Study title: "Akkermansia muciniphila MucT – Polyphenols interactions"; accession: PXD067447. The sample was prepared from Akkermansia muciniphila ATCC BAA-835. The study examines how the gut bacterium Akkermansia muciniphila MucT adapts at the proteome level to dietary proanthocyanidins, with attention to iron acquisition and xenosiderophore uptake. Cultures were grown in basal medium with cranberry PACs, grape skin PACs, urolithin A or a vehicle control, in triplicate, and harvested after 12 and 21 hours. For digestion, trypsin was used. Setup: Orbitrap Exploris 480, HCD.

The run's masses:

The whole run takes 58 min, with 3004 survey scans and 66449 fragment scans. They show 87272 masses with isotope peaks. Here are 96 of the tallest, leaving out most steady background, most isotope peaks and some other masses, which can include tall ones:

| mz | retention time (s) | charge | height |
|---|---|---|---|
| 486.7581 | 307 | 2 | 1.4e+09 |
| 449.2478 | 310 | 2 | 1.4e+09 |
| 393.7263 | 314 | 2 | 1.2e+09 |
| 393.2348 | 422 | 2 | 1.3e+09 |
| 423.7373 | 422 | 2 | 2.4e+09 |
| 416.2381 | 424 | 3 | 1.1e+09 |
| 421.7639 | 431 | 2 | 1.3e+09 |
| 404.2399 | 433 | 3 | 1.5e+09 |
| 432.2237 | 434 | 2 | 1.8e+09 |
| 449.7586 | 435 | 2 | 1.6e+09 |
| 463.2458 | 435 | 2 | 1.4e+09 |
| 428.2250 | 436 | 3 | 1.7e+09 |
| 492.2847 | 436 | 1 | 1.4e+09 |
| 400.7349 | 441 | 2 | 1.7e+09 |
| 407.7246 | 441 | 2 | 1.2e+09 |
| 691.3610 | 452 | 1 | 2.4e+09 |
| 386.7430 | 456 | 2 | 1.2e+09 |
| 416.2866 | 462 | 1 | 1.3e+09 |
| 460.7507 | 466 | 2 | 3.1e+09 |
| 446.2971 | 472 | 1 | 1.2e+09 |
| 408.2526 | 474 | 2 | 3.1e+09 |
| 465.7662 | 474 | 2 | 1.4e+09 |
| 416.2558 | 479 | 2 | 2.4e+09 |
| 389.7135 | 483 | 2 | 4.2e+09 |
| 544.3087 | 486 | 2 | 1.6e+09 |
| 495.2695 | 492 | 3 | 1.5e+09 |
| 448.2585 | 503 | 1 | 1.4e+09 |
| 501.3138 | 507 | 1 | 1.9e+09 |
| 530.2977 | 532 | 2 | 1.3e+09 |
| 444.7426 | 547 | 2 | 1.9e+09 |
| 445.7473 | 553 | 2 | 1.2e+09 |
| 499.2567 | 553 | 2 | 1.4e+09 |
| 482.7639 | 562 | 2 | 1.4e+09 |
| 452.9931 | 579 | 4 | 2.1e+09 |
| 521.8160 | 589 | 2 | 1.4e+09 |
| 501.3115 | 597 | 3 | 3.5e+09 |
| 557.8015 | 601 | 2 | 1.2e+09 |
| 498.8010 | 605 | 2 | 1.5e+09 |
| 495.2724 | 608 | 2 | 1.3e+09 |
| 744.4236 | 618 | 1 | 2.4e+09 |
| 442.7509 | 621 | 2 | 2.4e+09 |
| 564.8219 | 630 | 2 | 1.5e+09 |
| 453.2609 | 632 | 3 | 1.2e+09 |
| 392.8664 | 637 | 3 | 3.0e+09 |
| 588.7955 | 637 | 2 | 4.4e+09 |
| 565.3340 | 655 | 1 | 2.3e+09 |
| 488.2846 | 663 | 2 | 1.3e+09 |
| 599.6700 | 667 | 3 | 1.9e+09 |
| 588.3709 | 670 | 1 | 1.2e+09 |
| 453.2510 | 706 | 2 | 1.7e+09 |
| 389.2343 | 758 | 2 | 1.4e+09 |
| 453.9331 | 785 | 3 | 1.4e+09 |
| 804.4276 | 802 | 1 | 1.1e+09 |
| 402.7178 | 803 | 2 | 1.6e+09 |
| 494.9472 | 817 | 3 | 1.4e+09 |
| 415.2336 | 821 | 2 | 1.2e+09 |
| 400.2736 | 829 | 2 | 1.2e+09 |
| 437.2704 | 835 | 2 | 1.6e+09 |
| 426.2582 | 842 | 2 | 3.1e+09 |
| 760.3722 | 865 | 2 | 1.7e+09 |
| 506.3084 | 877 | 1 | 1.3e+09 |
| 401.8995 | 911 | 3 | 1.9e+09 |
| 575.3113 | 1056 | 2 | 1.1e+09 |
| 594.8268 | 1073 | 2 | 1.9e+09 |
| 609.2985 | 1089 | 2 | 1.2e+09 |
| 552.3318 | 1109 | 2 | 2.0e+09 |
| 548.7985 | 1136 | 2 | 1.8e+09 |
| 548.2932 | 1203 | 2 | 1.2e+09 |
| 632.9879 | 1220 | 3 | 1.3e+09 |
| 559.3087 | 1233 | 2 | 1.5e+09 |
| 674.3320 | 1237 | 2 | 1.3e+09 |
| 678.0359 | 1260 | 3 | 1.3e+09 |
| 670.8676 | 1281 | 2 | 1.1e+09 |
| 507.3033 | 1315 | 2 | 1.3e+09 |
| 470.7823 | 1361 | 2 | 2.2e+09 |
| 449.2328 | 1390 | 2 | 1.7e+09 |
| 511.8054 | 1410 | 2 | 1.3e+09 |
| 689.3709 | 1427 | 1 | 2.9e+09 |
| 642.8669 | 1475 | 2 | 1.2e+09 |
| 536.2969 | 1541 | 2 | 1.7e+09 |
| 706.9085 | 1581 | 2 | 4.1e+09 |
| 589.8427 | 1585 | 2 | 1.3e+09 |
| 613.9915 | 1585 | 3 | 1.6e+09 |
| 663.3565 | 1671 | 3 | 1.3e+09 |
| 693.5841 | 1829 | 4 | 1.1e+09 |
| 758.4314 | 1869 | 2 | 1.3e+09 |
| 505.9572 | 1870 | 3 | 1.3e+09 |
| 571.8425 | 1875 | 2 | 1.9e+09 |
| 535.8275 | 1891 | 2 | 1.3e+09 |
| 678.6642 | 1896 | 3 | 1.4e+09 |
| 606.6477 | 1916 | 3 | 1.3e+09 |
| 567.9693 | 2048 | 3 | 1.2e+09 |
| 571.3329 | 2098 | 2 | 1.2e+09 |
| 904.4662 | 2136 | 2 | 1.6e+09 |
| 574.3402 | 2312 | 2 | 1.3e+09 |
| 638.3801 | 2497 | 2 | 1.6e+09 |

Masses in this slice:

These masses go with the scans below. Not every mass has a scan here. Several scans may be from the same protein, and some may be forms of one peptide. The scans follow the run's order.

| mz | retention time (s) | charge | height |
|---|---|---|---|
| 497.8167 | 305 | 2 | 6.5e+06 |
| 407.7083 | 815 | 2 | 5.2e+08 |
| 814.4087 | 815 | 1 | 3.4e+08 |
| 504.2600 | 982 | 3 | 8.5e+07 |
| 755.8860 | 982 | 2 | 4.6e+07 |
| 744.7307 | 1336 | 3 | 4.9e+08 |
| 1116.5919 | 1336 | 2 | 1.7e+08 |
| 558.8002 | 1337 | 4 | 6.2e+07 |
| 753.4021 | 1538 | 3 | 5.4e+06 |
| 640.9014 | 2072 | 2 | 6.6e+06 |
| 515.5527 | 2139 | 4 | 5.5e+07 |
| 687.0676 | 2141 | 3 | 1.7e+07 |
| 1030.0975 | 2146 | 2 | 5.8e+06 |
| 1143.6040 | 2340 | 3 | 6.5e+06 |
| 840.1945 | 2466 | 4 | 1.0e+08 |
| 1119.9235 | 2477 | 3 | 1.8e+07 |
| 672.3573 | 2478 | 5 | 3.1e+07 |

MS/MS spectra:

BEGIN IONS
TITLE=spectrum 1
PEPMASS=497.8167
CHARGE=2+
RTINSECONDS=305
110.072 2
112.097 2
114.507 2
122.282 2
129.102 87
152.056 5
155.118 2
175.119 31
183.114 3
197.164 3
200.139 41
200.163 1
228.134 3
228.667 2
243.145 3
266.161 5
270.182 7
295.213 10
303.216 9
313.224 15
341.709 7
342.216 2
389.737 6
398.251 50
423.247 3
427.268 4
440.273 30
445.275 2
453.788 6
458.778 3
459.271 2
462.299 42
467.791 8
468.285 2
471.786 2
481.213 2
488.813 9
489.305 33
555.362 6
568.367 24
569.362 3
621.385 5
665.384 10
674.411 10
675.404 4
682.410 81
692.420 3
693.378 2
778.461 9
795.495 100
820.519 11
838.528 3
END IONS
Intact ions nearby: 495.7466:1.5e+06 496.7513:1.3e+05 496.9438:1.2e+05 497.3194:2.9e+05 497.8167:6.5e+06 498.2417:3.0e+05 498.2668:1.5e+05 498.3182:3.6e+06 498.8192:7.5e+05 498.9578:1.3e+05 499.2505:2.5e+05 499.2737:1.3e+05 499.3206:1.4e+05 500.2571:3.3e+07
Fragment annotation: 175.12 (y1 +R) | 303.22 (y2 +K) | 440.27 (y3 +H) | 568.37 (y4 +K) | 682.41 (y5 +N) | 341.71 (y5 2+) | 795.50 (y6 +I) | 398.25 (y6 2+) | 462.30 (y7 2+ +K) | 200.14 (b2 +AK) | 313.22 (b3 +I) | 427.27 (b4 +N) | 555.36 (b5 +K) | 692.42 (b6 +H) | 820.52 (b7 +K) | 423.25 (y3-NH3) | 665.38 (y5-NH3) | 778.46 (y6-NH3) | 389.74 (y6-NH3 2+) | 453.79 (y7-NH3 2+) | 183.11 (b2-NH3) | 295.21 (b3-H2O) | 674.41 (b6-H2O) | 488.81 (p-H2O 2+) | 489.31 (p-NH3 2+) | 228.13 (int(IN)) | 243.15 (int(NK)) | 266.16 (int(KH)) | 110.07 (H immonium)
Sequence: AKINKHKR, 0.99
From: AURKAIP1/COX24 domain-containing protein (Amuc_1108, B2UR49)

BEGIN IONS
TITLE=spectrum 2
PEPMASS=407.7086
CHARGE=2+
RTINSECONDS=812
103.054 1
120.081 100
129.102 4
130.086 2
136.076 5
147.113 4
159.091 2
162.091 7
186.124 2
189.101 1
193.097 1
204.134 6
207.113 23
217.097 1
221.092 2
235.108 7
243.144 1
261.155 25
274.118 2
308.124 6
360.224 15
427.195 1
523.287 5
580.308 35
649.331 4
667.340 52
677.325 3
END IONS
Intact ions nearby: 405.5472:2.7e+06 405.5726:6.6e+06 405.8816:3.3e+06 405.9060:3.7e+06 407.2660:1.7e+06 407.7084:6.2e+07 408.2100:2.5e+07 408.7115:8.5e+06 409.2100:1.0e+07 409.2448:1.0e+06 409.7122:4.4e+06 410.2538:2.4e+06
Fragment annotation: 147.11 (y1 +K) | 204.13 (y2 +G) | 261.16 (y3 +G) | 360.22 (y4 +V) | 523.29 (y5 +Y) | 580.31 (y6 +G) | 667.34 (y7 +S) | 235.11 (b2 +FS) | 129.10 (y1-H2O) | 130.09 (y1-NH3) | 186.12 (y2-H2O) | 243.14 (y3-H2O) | 649.33 (y7-H2O) | 217.10 (b2-H2O) | 274.12 (b3-H2O) | 207.11 (a2) | 193.10 (int(GY-CO)) | 221.09 (int(GY)) | 308.12 (int(SGY)) | 120.08 (F immonium) | 136.08 (Y immonium)
Sequence: FSGYVGGK, 0.99
From: Large ribosomal subunit protein uL13 (rplM, B2URH4)

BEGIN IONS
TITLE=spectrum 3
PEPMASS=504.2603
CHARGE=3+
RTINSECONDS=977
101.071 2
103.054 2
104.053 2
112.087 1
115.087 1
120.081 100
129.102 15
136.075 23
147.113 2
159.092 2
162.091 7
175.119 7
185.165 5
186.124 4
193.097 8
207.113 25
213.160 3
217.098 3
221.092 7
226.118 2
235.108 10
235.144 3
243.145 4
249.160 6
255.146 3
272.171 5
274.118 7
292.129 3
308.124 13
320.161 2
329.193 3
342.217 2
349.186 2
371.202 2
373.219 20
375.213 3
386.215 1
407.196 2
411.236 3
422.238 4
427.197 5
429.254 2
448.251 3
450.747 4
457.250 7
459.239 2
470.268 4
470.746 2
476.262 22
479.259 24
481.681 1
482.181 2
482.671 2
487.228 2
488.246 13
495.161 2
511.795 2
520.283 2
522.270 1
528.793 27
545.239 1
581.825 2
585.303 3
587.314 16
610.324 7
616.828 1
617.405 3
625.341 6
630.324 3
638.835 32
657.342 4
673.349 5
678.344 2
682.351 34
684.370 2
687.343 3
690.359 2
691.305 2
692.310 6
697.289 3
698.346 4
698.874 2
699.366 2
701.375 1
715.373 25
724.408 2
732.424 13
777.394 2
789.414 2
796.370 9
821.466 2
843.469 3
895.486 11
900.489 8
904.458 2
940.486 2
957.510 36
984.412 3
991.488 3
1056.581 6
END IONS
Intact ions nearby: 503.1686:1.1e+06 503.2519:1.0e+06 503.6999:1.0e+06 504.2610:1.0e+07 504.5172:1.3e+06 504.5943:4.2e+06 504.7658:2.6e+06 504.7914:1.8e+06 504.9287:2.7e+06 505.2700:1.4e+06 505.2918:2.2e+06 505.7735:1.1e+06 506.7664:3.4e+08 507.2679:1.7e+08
Relative to scan 2, this peptide measures about 696.36 Da heavier. Shared peaks include that scan's b2. Shifted by that mass: scan 2's y1 to 843.47 (y7 here), y2 to 900.49 (y8 here), y3 to 957.51 (y9 here), y4 to 1056.58 (y10 here).
Fragment annotation: 175.12 (y1 +R) | 272.17 (y2 +P) | 373.22 (y3 +T) | 488.25 (y4 +D) | 587.31 (y5 +V) | 715.37 (y6 +Q) | 843.47 (y7 +K) | 422.24 (y7 2+) | 900.49 (y8 +G) | 450.75 (y8 2+) | 957.51 (y9 +G) | 479.26 (y9 2+) | 1056.58 (y10 +V) | 528.79 (y10 2+) | 610.32 (y11 2+ +Y) | 638.84 (y12 2+ +G) | 682.35 (y13 2+ +S) | 235.11 (b2 +FS) | 292.13 (b3 +G) | 255.15 (y2-NH3) | 698.35 (y6-NH3) | 349.19 (y6-H2O 2+) | 940.49 (y9-NH3) | 470.75 (y9-NH3 2+) | 520.28 (y10-NH3 2+) | 630.32 (y12-NH3 2+) | 673.35 (y13-H2O 2+) | 217.10 (b2-H2O) | 274.12 (b3-H2O) | 207.11 (a2) | 186.12 (int(GK)) | 193.10 (int(GY-CO)) | 221.09 (int(GY)) | 243.15 (int(GGK)) | 308.12 (int(SGY)) | 320.16 (int(GYV)) | 371.20 (int(GGKQ)) | 101.07 (Q immonium) | 112.09 (R-NH3 immonium) | 120.08 (F immonium) | 136.08 (Y immonium)
Sequence: FSGYVGGKQVDTPR, 0.99
From: Large ribosomal subunit protein uL13 (rplM, B2URH4)

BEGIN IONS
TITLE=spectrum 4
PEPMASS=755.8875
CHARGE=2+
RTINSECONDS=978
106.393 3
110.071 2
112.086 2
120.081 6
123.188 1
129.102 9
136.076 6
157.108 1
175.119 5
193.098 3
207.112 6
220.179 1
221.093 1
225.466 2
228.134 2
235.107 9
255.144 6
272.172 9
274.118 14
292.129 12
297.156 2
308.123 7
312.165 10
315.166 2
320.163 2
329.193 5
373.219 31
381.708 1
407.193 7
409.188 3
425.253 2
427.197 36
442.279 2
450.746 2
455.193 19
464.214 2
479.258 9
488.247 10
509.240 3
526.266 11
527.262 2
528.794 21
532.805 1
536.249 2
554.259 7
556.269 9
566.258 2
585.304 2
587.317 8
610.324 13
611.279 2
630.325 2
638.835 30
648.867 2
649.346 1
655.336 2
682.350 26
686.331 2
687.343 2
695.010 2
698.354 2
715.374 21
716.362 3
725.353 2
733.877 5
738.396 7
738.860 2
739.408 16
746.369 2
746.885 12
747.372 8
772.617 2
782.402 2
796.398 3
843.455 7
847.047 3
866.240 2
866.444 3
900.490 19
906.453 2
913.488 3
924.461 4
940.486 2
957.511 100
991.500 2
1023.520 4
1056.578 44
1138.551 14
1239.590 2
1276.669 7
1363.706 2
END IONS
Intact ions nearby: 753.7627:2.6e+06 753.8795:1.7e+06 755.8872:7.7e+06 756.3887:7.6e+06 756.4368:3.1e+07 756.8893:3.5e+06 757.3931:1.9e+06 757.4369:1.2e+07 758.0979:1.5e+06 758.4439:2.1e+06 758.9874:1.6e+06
The same neutral mass as scan 3, at another charge and at about the same time. Recurring here: that scan's y8 2+, y9, y9 2+, y10, y10 2+, y11 2+, y12 2+ and y13 2+.
Fragment annotation: 175.12 (y1 +R) | 272.17 (y2 +P) | 373.22 (y3 +T) | 488.25 (y4 +D) | 587.32 (y5 +V) | 715.37 (y6 +Q) | 900.49 (y8 +GK) | 450.75 (y8 2+) | 957.51 (y9 +G) | 479.26 (y9 2+) | 1056.58 (y10 +V) | 528.79 (y10 2+) | 610.32 (y11 2+ +Y) | 1276.67 (y12 +G) | 638.84 (y12 2+) | 1363.71 (y13 +S) | 682.35 (y13 2+) | 235.11 (b2 +FS) | 292.13 (b3 +G) | 455.19 (b4 +Y) | 554.26 (b5 +V) | 611.28 (b6 +G) | 796.40 (b8 +GK) | 924.46 (b9 +Q) | 1023.52 (b10 +V) | 1138.55 (b11 +D) | 1239.59 (b12 +T) | 157.11 (y1-H2O) | 255.14 (y2-NH3) | 698.35 (y6-NH3) | 940.49 (y9-NH3) | 630.33 (y12-NH3 2+) | 274.12 (b3-H2O) | 536.25 (b5-H2O) | 906.45 (b9-H2O) | 207.11 (a2) | 427.20 (a4) | 526.27 (a5) | 746.89 (p-H2O 2+) | 747.37 (p-NH3 2+) | 193.10 (int(GY-CO)) | 221.09 (int(GY)) | 228.13 (int(QV)) | 308.12 (int(SGY)) | 320.16 (int(GYV)) | 407.19 (int(SGYV)) | 112.09 (R-NH3 immonium) | 120.08 (F immonium) | 136.08 (Y immonium)
Sequence: FSGYVGGKQVDTPR, 0.99
From: Large ribosomal subunit protein uL13 (rplM, B2URH4)

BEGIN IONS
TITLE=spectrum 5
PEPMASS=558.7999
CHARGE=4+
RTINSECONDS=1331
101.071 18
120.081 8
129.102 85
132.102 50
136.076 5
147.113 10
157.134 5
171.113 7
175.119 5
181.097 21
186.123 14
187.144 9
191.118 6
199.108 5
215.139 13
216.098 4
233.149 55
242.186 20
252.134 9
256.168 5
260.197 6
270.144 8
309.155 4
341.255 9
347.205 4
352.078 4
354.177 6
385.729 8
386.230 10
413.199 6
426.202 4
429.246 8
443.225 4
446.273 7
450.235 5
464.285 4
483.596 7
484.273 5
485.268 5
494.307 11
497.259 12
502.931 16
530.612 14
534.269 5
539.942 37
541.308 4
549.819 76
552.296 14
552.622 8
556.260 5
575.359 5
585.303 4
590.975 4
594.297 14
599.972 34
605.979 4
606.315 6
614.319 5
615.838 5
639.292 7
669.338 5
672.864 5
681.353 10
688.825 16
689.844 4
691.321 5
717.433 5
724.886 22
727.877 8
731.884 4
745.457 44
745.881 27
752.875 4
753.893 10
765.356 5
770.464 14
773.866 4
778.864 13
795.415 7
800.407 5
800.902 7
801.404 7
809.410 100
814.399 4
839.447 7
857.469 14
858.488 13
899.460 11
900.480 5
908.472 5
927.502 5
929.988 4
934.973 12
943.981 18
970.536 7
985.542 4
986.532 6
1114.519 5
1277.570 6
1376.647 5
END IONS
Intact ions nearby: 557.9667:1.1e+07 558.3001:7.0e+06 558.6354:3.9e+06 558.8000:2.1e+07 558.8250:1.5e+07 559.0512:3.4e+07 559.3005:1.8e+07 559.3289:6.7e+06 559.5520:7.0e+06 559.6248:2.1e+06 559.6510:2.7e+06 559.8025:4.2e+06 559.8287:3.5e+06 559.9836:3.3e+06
Fragment annotation: 132.10 (y1 +L) | 233.15 (y2 +T) | 800.90 (y15 2+) | 534.27 (y15 3+) | 242.19 (b2 +LK) | 341.26 (b3 +V) | 575.36 (b5 +YA) | 927.50 (b9) | 681.35 (b13 2+) | 497.26 (b14 3+ +Q) | 809.41 (b15 2+ +Q) | 539.94 (b15 3+) | 908.47 (b17 2+ +PT) | 605.98 (b17 3+) | 943.98 (b18 2+ +A) | 215.14 (y2-H2O) | 800.41 (b15-H2O 2+) | 899.46 (b17-H2O 2+) | 934.97 (b18-H2O 2+) | 216.10 (int(GAS)) | 252.13 (int(PTA-H2O)) | 270.14 (int(PTA)) | 354.18 (int(QQP)) | 484.27 (int(PTAIT)) | 101.07 (Q immonium) | 136.08 (Y immonium) | 606.32 (b17 3+ 13C) | 801.40 (y15 2+ 13C)
Sequence: LKVYAGASHPHEAQQPTAITL, 0.99
From: Large ribosomal subunit protein uL13 (rplM, B2URH4)

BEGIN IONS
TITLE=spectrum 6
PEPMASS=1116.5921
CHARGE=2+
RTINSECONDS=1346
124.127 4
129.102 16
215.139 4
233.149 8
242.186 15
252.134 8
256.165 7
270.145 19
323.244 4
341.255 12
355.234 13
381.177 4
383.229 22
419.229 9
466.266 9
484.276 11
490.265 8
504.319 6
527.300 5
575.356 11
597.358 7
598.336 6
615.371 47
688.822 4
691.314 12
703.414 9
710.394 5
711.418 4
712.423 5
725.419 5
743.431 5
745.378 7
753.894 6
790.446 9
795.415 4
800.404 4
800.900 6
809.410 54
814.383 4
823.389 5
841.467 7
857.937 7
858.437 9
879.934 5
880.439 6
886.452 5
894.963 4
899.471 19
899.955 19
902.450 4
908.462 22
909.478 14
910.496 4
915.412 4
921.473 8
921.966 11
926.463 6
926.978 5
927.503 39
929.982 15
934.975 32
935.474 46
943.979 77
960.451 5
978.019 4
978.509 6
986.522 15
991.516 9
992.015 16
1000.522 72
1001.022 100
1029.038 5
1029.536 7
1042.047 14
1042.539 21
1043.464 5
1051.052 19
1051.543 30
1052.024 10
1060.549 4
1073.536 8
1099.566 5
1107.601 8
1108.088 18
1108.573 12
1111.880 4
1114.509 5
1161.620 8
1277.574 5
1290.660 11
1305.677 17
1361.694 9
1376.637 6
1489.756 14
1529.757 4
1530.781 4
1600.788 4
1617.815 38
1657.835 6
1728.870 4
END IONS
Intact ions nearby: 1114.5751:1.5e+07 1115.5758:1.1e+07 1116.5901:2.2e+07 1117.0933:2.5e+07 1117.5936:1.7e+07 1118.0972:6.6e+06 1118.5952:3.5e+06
The same neutral mass as scan 5, in a different charge state and at about the same time. Recurring here: scan 5's b2, b3, b5, b9, b15 2+, b17 2+, b18 2+ and y2.
Fragment annotation: 233.15 (y2 +TL) | 615.37 (y6) | 743.43 (y7 +Q) | 1305.68 (y12) | 1657.84 (y16) | 1728.87 (y17 +A) | 242.19 (b2 +LK) | 341.26 (b3 +V) | 504.32 (b4 +Y) | 575.36 (b5 +A) | 703.41 (b7 +GA) | 790.45 (b8 +S) | 927.50 (b9 +H) | 1161.62 (b11 +PH) | 1290.66 (b12 +E) | 1361.69 (b13 +A) | 1489.76 (b14 +Q) | 745.38 (b14 2+) | 1617.82 (b15 +Q) | 809.41 (b15 2+) | 857.94 (b16 2+ +P) | 908.46 (b17 2+ +T) | 943.98 (b18 2+ +A) | 1000.52 (b19 2+ +I) | 1051.05 (b20 2+ +T) | 215.14 (y2-H2O) | 597.36 (y6-H2O) | 725.42 (y7-H2O) | 1051.54 (y20-NH3 2+) | 323.24 (b3-H2O) | 800.40 (b15-H2O 2+) | 899.96 (b17-NH3 2+) | 934.98 (b18-H2O 2+) | 935.47 (b18-NH3 2+) | 991.52 (b19-H2O 2+) | 992.02 (b19-NH3 2+) | 1042.05 (b20-H2O 2+) | 1042.54 (b20-NH3 2+) | 1108.09 (p-NH3 2+) | 252.13 (int(PTA-H2O)) | 270.15 (int(PTA)) | 383.23 (int(PTAI)) | 484.28 (int(PTAIT)) | 691.31 (int(PHEAQQ)) | 800.90 (b15-H2O 2+ 13C) | 858.44 (b16 2+ 13C) | 1001.02 (b19 2+ 13C)
Sequence: LKVYAGASHPHEAQQPTAITL, 0.99
From: Large ribosomal subunit protein uL13 (rplM, B2URH4)

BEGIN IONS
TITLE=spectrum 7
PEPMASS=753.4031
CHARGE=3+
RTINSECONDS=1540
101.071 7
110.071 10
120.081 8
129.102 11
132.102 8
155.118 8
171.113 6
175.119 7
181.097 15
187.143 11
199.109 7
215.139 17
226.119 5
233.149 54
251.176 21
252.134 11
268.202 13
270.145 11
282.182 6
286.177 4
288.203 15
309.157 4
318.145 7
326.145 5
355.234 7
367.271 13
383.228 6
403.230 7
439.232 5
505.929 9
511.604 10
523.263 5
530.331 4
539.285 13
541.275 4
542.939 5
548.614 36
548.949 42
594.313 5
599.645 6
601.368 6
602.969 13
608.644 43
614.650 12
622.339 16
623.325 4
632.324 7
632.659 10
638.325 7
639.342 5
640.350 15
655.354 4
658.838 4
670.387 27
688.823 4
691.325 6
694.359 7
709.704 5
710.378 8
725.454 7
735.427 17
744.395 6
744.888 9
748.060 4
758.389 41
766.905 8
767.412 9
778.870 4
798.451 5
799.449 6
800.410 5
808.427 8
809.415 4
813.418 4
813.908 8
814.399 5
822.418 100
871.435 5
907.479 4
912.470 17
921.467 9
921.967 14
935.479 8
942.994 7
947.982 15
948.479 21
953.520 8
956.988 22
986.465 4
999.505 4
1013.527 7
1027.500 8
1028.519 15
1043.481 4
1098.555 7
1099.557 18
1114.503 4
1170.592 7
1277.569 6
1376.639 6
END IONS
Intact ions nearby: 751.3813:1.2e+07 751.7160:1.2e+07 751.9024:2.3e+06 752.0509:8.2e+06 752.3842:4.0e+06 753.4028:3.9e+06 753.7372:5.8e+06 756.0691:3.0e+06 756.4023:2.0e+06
Relative to scan 5, this peptide measures about 26.02 Da heavier. Recurring here: scan 5's y1 and y2. Shifted by that mass, divided by the ion's charge: scan 5's b2 to 268.20, b3 to 367.27, b5 to 601.37, b9 to 953.52, b13 2+ to 694.36.
Fragment annotation: 132.10 (y1 +L) | 233.15 (y2 +T) | 268.20 (b2 +[Delta:H(2)C(2)]-LK) | 367.27 (b3 +V) | 530.33 (b4 +Y) | 601.37 (b5 +A) | 953.52 (b9) | 658.84 (b12 2+ +PHE) | 694.36 (b13 2+ +A) | 758.39 (b14 2+ +Q) | 822.42 (b15 2+ +Q) | 921.47 (b17 2+ +PT) | 956.99 (b18 2+ +A) | 1013.53 (b19 2+ +I) | 215.14 (y2-H2O) | 251.18 (b2-NH3) | 798.45 (b8-H2O) | 813.42 (b15-H2O 2+) | 813.91 (b15-NH3 2+) | 912.47 (b17-H2O 2+) | 947.98 (b18-H2O 2+) | 948.48 (b18-NH3 2+) | 252.13 (int(PTA-H2O)) | 270.15 (int(PTA)) | 286.18 (int(TAI)) | 383.23 (int(PTAI)) | 101.07 (Q immonium) | 110.07 (H immonium) | 921.97 (b17 2+ 13C)
Sequence: [Delta:H(2)C(2)]-LKVYAGASHPHEAQQPTAITL, 0.85 or none of these, 0.15
From: Large ribosomal subunit protein uL13 (rplM, B2URH4)

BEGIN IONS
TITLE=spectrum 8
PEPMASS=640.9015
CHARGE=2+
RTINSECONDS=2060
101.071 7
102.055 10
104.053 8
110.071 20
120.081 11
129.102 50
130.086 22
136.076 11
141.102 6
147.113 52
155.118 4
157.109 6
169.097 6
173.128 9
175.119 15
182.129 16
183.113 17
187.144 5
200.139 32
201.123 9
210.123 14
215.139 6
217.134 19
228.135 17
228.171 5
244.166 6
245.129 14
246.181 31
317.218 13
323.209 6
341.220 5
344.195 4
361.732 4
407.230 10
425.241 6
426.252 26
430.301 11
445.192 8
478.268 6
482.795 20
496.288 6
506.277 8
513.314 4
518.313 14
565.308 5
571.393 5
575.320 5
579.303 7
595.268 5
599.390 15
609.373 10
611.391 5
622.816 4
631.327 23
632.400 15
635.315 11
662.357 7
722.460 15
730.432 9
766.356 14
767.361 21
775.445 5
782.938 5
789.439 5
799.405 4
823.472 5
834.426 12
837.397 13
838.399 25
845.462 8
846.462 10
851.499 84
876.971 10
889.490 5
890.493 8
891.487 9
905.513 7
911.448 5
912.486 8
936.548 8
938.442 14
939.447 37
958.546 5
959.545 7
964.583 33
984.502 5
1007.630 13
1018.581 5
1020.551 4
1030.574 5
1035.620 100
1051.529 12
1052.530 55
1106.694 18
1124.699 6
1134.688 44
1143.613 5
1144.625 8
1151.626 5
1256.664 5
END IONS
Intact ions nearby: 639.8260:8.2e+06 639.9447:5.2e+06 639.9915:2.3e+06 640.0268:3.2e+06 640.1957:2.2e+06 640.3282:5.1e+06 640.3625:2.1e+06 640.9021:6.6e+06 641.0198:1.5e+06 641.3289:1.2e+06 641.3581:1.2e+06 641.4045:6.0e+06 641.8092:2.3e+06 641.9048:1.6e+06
Fragment annotation: 147.11 (y1 +K) | 246.18 (y2 +V) | 317.22 (y3 +A) | 430.30 (y4 +L) | 1124.70 (y10) | 496.29 (b4) | 609.37 (b5 +L) | 722.46 (b6 +L) | 361.73 (b6 2+) | 851.50 (b7 +E) | 426.25 (b7 2+) | 964.58 (b8 +L) | 482.80 (b8 2+) | 1035.62 (b9 +A) | 518.31 (b9 2+) | 1134.69 (b10 +V) | 129.10 (y1-H2O) | 130.09 (y1-NH3) | 228.17 (y2-H2O) | 1007.63 (a9) | 1106.69 (a10) | 102.06 (E immonium)
Sequence: RPELLLELAVK, 0.99
From: Large ribosomal subunit protein uL13 (rplM, B2URH4)
Probable co-eluting peptide: GAPPRAHYAVHVPGGEAIGELTSGVLSPSLMK, 5+, precursor 640.54. Ions: 478.27 (y4) | 575.32 (y5) | 662.36 (y6) | 1256.66 (b12)

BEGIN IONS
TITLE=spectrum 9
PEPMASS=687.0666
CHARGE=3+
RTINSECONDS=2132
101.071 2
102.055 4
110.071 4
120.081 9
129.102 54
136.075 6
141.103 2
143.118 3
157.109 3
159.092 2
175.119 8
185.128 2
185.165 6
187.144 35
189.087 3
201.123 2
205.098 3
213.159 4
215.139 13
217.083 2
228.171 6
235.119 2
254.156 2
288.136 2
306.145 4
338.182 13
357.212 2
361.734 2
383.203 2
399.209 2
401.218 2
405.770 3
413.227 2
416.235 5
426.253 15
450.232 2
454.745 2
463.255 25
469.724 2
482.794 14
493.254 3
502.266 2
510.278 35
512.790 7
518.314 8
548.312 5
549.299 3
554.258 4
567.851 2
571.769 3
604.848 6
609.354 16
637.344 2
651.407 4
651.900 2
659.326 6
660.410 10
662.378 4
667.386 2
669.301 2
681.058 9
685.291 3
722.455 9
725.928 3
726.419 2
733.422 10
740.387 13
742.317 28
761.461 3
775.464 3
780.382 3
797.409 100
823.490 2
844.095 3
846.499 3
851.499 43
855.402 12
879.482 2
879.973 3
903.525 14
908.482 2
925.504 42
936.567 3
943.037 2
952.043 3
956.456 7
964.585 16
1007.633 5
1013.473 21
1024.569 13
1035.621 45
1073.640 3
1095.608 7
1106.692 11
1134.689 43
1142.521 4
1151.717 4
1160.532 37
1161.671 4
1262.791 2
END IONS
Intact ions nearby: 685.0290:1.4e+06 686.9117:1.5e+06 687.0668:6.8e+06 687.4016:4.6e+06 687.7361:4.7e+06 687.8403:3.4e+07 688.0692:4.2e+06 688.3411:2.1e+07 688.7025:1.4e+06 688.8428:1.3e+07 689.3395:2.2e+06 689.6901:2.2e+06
Relative to scan 8, this peptide measures about 778.39 Da heavier. Recurring here: scan 8's b6 2+, b7, b7 2+, b8, b8 2+, b9, b9 2+ and b10. Moved by the same mass: that scan's y1 to 925.50 (y8 here), y2 to 1024.57 (y9 here), y3 to 1095.61 (y10 here).
Fragment annotation: 175.12 (y1 +R) | 413.23 (y3 +HT) | 510.28 (y4 +P) | 609.35 (y5 +V) | 740.39 (y6 +M) | 797.41 (y7 +G) | 399.21 (y7 2+) | 925.50 (y8 +K) | 463.26 (y8 2+) | 1024.57 (y9 +V) | 512.79 (y9 2+) | 1095.61 (y10 +A) | 548.31 (y10 2+) | 604.85 (y11 2+ +L) | 903.53 (y16 2+) | 952.04 (y17 2+ +P) | 383.20 (b3 +RPE) | 722.46 (b6 +LLL) | 361.73 (b6 2+) | 851.50 (b7 +E) | 426.25 (b7 2+) | 964.59 (b8 +L) | 482.79 (b8 2+) | 1035.62 (b9 +A) | 518.31 (b9 2+) | 1134.69 (b10 +V) | 567.85 (b10 2+) | 1262.79 (b11 +K) | 660.41 (b12 2+ +G) | 725.93 (b13 2+ +M) | 775.46 (b14 2+ +V) | 943.04 (b17 2+ +PHT) | 157.11 (y1-H2O) | 493.25 (y4-NH3) | 780.38 (y7-NH3) | 908.48 (y8-NH3) | 454.75 (y8-NH3 2+) | 651.41 (b12-H2O 2+) | 651.90 (b12-NH3 2+) | 1106.69 (a10) | 681.06 (p-H2O 3+) | 185.13 (int(LA)) | 228.17 (int(VK)) | 235.12 (int(PH)) | 288.14 (int(GMV)) | 416.24 (int(VKGM)) | 102.06 (E immonium) | 110.07 (H immonium)
Sequence: RPELLLELAVKGMVPHTR, 0.99
From: Large ribosomal subunit protein uL13 (rplM, B2URH4)
Probable co-eluting peptide: TIFGTLGMTDYR, 2+, precursor 687.84. Ions: 215.14 (b2) | 338.18 (y2) | 554.26 (y4) | 742.32 (y6) | 855.40 (y7) | 956.46 (y8) | 1013.47 (y9)

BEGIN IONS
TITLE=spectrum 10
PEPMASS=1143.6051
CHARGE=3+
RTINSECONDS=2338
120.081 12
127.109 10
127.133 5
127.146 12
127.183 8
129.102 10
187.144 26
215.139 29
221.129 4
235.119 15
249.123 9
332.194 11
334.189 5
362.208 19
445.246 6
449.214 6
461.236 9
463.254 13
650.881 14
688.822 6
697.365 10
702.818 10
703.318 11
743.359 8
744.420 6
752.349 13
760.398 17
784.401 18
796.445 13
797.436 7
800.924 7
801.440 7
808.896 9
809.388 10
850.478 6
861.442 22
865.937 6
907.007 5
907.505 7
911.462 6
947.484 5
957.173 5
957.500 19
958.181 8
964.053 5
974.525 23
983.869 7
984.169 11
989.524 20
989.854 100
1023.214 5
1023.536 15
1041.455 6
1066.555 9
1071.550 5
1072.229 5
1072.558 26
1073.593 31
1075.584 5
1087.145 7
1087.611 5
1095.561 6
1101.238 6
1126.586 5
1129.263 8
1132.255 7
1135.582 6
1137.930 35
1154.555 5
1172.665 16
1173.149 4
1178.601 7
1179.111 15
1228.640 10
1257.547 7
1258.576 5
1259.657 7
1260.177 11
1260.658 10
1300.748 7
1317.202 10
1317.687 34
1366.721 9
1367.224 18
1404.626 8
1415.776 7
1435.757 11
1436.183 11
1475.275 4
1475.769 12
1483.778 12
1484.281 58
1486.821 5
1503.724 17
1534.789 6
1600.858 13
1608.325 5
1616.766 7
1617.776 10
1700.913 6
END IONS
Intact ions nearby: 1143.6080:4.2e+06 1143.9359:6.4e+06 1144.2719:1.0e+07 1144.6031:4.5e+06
Fragment annotation: 332.19 (y3 +NAK) | 461.24 (y4 +E) | 760.40 (y7 +GNK) | 861.44 (y8 +T) | 974.53 (y9 +L) | 1073.59 (y10 +V) | 1172.67 (y11 +V) | 1300.75 (y12 +K) | 650.88 (y12 2+) | 1415.78 (y13 +D) | 1486.82 (y14 +A) | 1600.86 (y15 +N) | 800.92 (y15 2+) | 850.48 (y16 2+ +V) | 907.01 (y17 2+ +I) | 1259.66 (y23 2+) | 1317.20 (y24 2+ +D) | 1366.72 (y25 2+ +V) | 1483.78 (y27 2+ +PH) | 1072.23 (y29 3+ +FT) | 215.14 (b2 +TI) | 362.21 (b3 +F) | 463.25 (b4 +T) | 697.37 (b6 +PH) | 796.45 (b7 +V) | 911.46 (b8 +D) | 1257.55 (b11 +C[Propionamide]GD) | 1404.63 (b12 +F) | 702.82 (b12 2+) | 752.35 (b13 2+ +V) | 1616.77 (b14 +I) | 808.90 (b14 2+) | 1178.60 (b21 2+) | 129.10 (y1-H2O) | 743.36 (y7-NH3) | 957.50 (y9-NH3) | 1475.28 (y27-NH3 2+) | 445.25 (b4-H2O) | 1475.77 (b27-H2O 2+) | 187.14 (a2) | 1137.93 (p-NH3 3+) | 221.13 (int(FT-CO)) | 235.12 (int(PH)) | 249.12 (int(FT)) | 334.19 (int(PHV)) | 449.21 (int(PHVD)) | 120.08 (F immonium) | 703.32 (b12 2+ 13C) | 907.51 (y17 2+ 13C) | 1179.11 (b21 2+ 13C) | 1367.22 (y25 2+ 13C) | 1617.78 (b14 13C)
Sequence: TIFTPHVDC[Propionamide]GDFVIIVNADKVVLTGNKENAK, 0.70 or none of these, 0.30
From: Large ribosomal subunit protein uL13 (rplM, B2URH4), if the peptide is right

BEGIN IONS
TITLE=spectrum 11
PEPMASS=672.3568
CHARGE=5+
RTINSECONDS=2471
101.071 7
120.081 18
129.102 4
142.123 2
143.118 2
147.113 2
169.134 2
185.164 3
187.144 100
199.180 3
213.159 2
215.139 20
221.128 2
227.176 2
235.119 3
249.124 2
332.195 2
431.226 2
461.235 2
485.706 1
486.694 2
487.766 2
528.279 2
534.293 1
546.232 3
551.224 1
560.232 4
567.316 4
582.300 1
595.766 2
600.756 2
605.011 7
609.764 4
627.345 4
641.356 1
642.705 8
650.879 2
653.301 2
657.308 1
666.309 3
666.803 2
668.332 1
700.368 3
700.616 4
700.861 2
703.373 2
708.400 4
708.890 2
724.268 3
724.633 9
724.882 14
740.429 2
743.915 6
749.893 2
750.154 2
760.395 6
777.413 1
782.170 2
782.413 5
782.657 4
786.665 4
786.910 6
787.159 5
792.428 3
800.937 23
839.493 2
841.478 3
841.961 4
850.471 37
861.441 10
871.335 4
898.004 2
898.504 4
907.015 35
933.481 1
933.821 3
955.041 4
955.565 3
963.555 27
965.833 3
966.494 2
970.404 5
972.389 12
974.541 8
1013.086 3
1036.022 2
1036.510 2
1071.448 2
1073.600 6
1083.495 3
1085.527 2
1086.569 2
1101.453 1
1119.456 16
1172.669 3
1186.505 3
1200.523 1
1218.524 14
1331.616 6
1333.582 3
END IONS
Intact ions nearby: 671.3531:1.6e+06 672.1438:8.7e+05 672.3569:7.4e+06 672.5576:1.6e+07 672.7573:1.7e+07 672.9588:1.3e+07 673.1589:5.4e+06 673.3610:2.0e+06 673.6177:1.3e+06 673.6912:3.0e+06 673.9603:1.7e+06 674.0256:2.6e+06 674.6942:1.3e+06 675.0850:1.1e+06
Fragment annotation: 147.11 (y1 +K) | 332.20 (y3 +NA) | 461.24 (y4 +E) | 703.37 (y6 +NK) | 760.40 (y7 +G) | 861.44 (y8 +T) | 431.23 (y8 2+) | 487.77 (y9 2+ +L) | 1073.60 (y10 +V) | 1172.67 (y11 +V) | 650.88 (y12 2+ +K) | 708.40 (y13 2+ +D) | 743.92 (y14 2+ +A) | 800.94 (y15 2+ +N) | 534.29 (y15 3+) | 850.47 (y16 2+ +V) | 567.32 (y16 3+) | 907.02 (y17 2+ +I) | 605.01 (y17 3+) | 963.56 (y18 2+ +I) | 642.71 (y18 3+) | 1013.09 (y19 2+ +V) | 933.48 (y26 3+) | 965.83 (y27 3+ +P) | 215.14 (b2 +TI) | 1186.51 (b11) | 1333.58 (b12 +F) | 129.10 (y1-H2O) | 792.43 (y15-NH3 2+) | 841.96 (y16-NH3 2+) | 898.00 (y17-H2O 2+) | 898.50 (y17-NH3 2+) | 955.04 (y18-NH3 2+) | 187.14 (a2) | 185.16 (int(VI-CO)) | 199.18 (int(II-CO)) | 213.16 (int(VI)) | 221.13 (int(FT-CO)) | 227.18 (int(II)) | 235.12 (int(PH)) | 249.12 (int(FT)) | 120.08 (F immonium) | 933.82 (y26 3+ 13C)
Sequence: TIFTPHVDCGDFVIIVNADKVVLTGNKENAK, 0.99
From: Large ribosomal subunit protein uL13 (rplM, B2URH4)

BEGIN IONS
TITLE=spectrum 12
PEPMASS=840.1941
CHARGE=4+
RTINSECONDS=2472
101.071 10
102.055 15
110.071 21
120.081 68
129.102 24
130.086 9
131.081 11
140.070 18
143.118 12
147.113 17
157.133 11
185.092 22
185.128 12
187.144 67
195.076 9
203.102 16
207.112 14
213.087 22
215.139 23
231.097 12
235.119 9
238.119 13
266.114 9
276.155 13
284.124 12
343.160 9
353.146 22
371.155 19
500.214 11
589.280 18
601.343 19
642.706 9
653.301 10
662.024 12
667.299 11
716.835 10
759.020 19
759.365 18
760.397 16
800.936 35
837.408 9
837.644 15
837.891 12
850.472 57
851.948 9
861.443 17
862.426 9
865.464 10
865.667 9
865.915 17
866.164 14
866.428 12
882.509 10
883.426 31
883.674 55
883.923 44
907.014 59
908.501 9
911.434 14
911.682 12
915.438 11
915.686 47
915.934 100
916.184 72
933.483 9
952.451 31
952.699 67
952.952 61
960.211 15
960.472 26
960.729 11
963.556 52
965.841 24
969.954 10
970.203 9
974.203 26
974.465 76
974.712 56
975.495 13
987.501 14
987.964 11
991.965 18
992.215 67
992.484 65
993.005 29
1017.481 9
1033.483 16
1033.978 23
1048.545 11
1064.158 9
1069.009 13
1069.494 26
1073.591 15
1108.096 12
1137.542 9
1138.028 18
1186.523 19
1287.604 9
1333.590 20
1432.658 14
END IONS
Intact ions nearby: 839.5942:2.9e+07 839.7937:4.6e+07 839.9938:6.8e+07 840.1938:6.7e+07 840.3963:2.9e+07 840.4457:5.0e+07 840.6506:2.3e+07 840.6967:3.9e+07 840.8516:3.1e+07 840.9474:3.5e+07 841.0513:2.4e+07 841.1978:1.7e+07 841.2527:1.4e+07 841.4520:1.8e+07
Same neutral mass as scan 11, at another charge and at about the same time. The peaks in common include scan 11's y10, y15 2+, y16 2+, y17 2+, y18 2+, y18 3+, y26 3+ and y27 3+.
Fragment annotation: 147.11 (y1 +K) | 760.40 (y7) | 861.44 (y8 +T) | 1073.59 (y10 +VL) | 800.94 (y15 2+) | 850.47 (y16 2+ +V) | 907.01 (y17 2+ +I) | 963.56 (y18 2+ +I) | 642.71 (y18 3+) | 933.48 (y26 3+) | 965.84 (y27 3+ +P) | 1048.55 (y29 3+ +FT) | 215.14 (b2 +TI) | 1186.52 (b11) | 1333.59 (b12 +F) | 667.30 (b12 2+) | 1432.66 (b13 +V) | 716.84 (b13 2+) | 129.10 (y1-H2O) | 130.09 (y1-NH3) | 187.14 (a2) | 102.06 (E immonium) | 110.07 (H immonium) | 120.08 (F immonium)
Sequence: TIFTPHVDCGDFVIIVNADKVVLTGNKENAK, 0.90
From: Large ribosomal subunit protein uL13 (rplM, B2URH4)

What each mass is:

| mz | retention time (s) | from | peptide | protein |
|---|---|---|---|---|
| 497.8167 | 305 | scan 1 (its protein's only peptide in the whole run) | AKINKHKR | AURKAIP1/COX24 domain-containing protein (B2UR49) (rests on one peptide) |
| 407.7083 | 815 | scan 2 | FSGYVGGK | rplM |
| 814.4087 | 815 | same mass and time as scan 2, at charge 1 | FSGYVGGK | rplM |
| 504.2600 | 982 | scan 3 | FSGYVGGKQVDTPR | rplM |
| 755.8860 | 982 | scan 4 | FSGYVGGKQVDTPR | rplM |
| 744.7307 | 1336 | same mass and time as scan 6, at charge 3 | LKVYAGASHPHEAQQPTAITL | rplM |
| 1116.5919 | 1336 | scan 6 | LKVYAGASHPHEAQQPTAITL | rplM |
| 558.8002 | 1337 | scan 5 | LKVYAGASHPHEAQQPTAITL | rplM |
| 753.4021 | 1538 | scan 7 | [Delta:H(2)C(2)]-LKVYAGASHPHEAQQPTAITL | rplM |
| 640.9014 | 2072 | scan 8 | RPELLLELAVK | rplM |
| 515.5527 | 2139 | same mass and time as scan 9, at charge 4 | RPELLLELAVKGMVPHTR | rplM |
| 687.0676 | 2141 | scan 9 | RPELLLELAVKGMVPHTR | rplM |
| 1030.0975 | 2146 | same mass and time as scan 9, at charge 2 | RPELLLELAVKGMVPHTR | rplM |
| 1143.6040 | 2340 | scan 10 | TIFTPHVDC[Propionamide]GDFVIIVNADKVVLTGNKENAK (uncertain) | rplM, if the peptide is right |
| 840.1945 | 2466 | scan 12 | TIFTPHVDCGDFVIIVNADKVVLTGNKENAK | rplM |
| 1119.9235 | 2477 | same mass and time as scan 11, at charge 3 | TIFTPHVDCGDFVIIVNADKVVLTGNKENAK | rplM |
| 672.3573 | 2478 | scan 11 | TIFTPHVDCGDFVIIVNADKVVLTGNKENAK | rplM |

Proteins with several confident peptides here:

- Scans 2, 3, 4, 5, 6, 7, 8, 9, 11 and 12: 6 peptides of Large ribosomal subunit protein uL13 (rplM, B2URH4). These scans cover residues 42-72, 77-90, 96-113 and 122-142 of its 142 residues. Scan 10 may belong here too.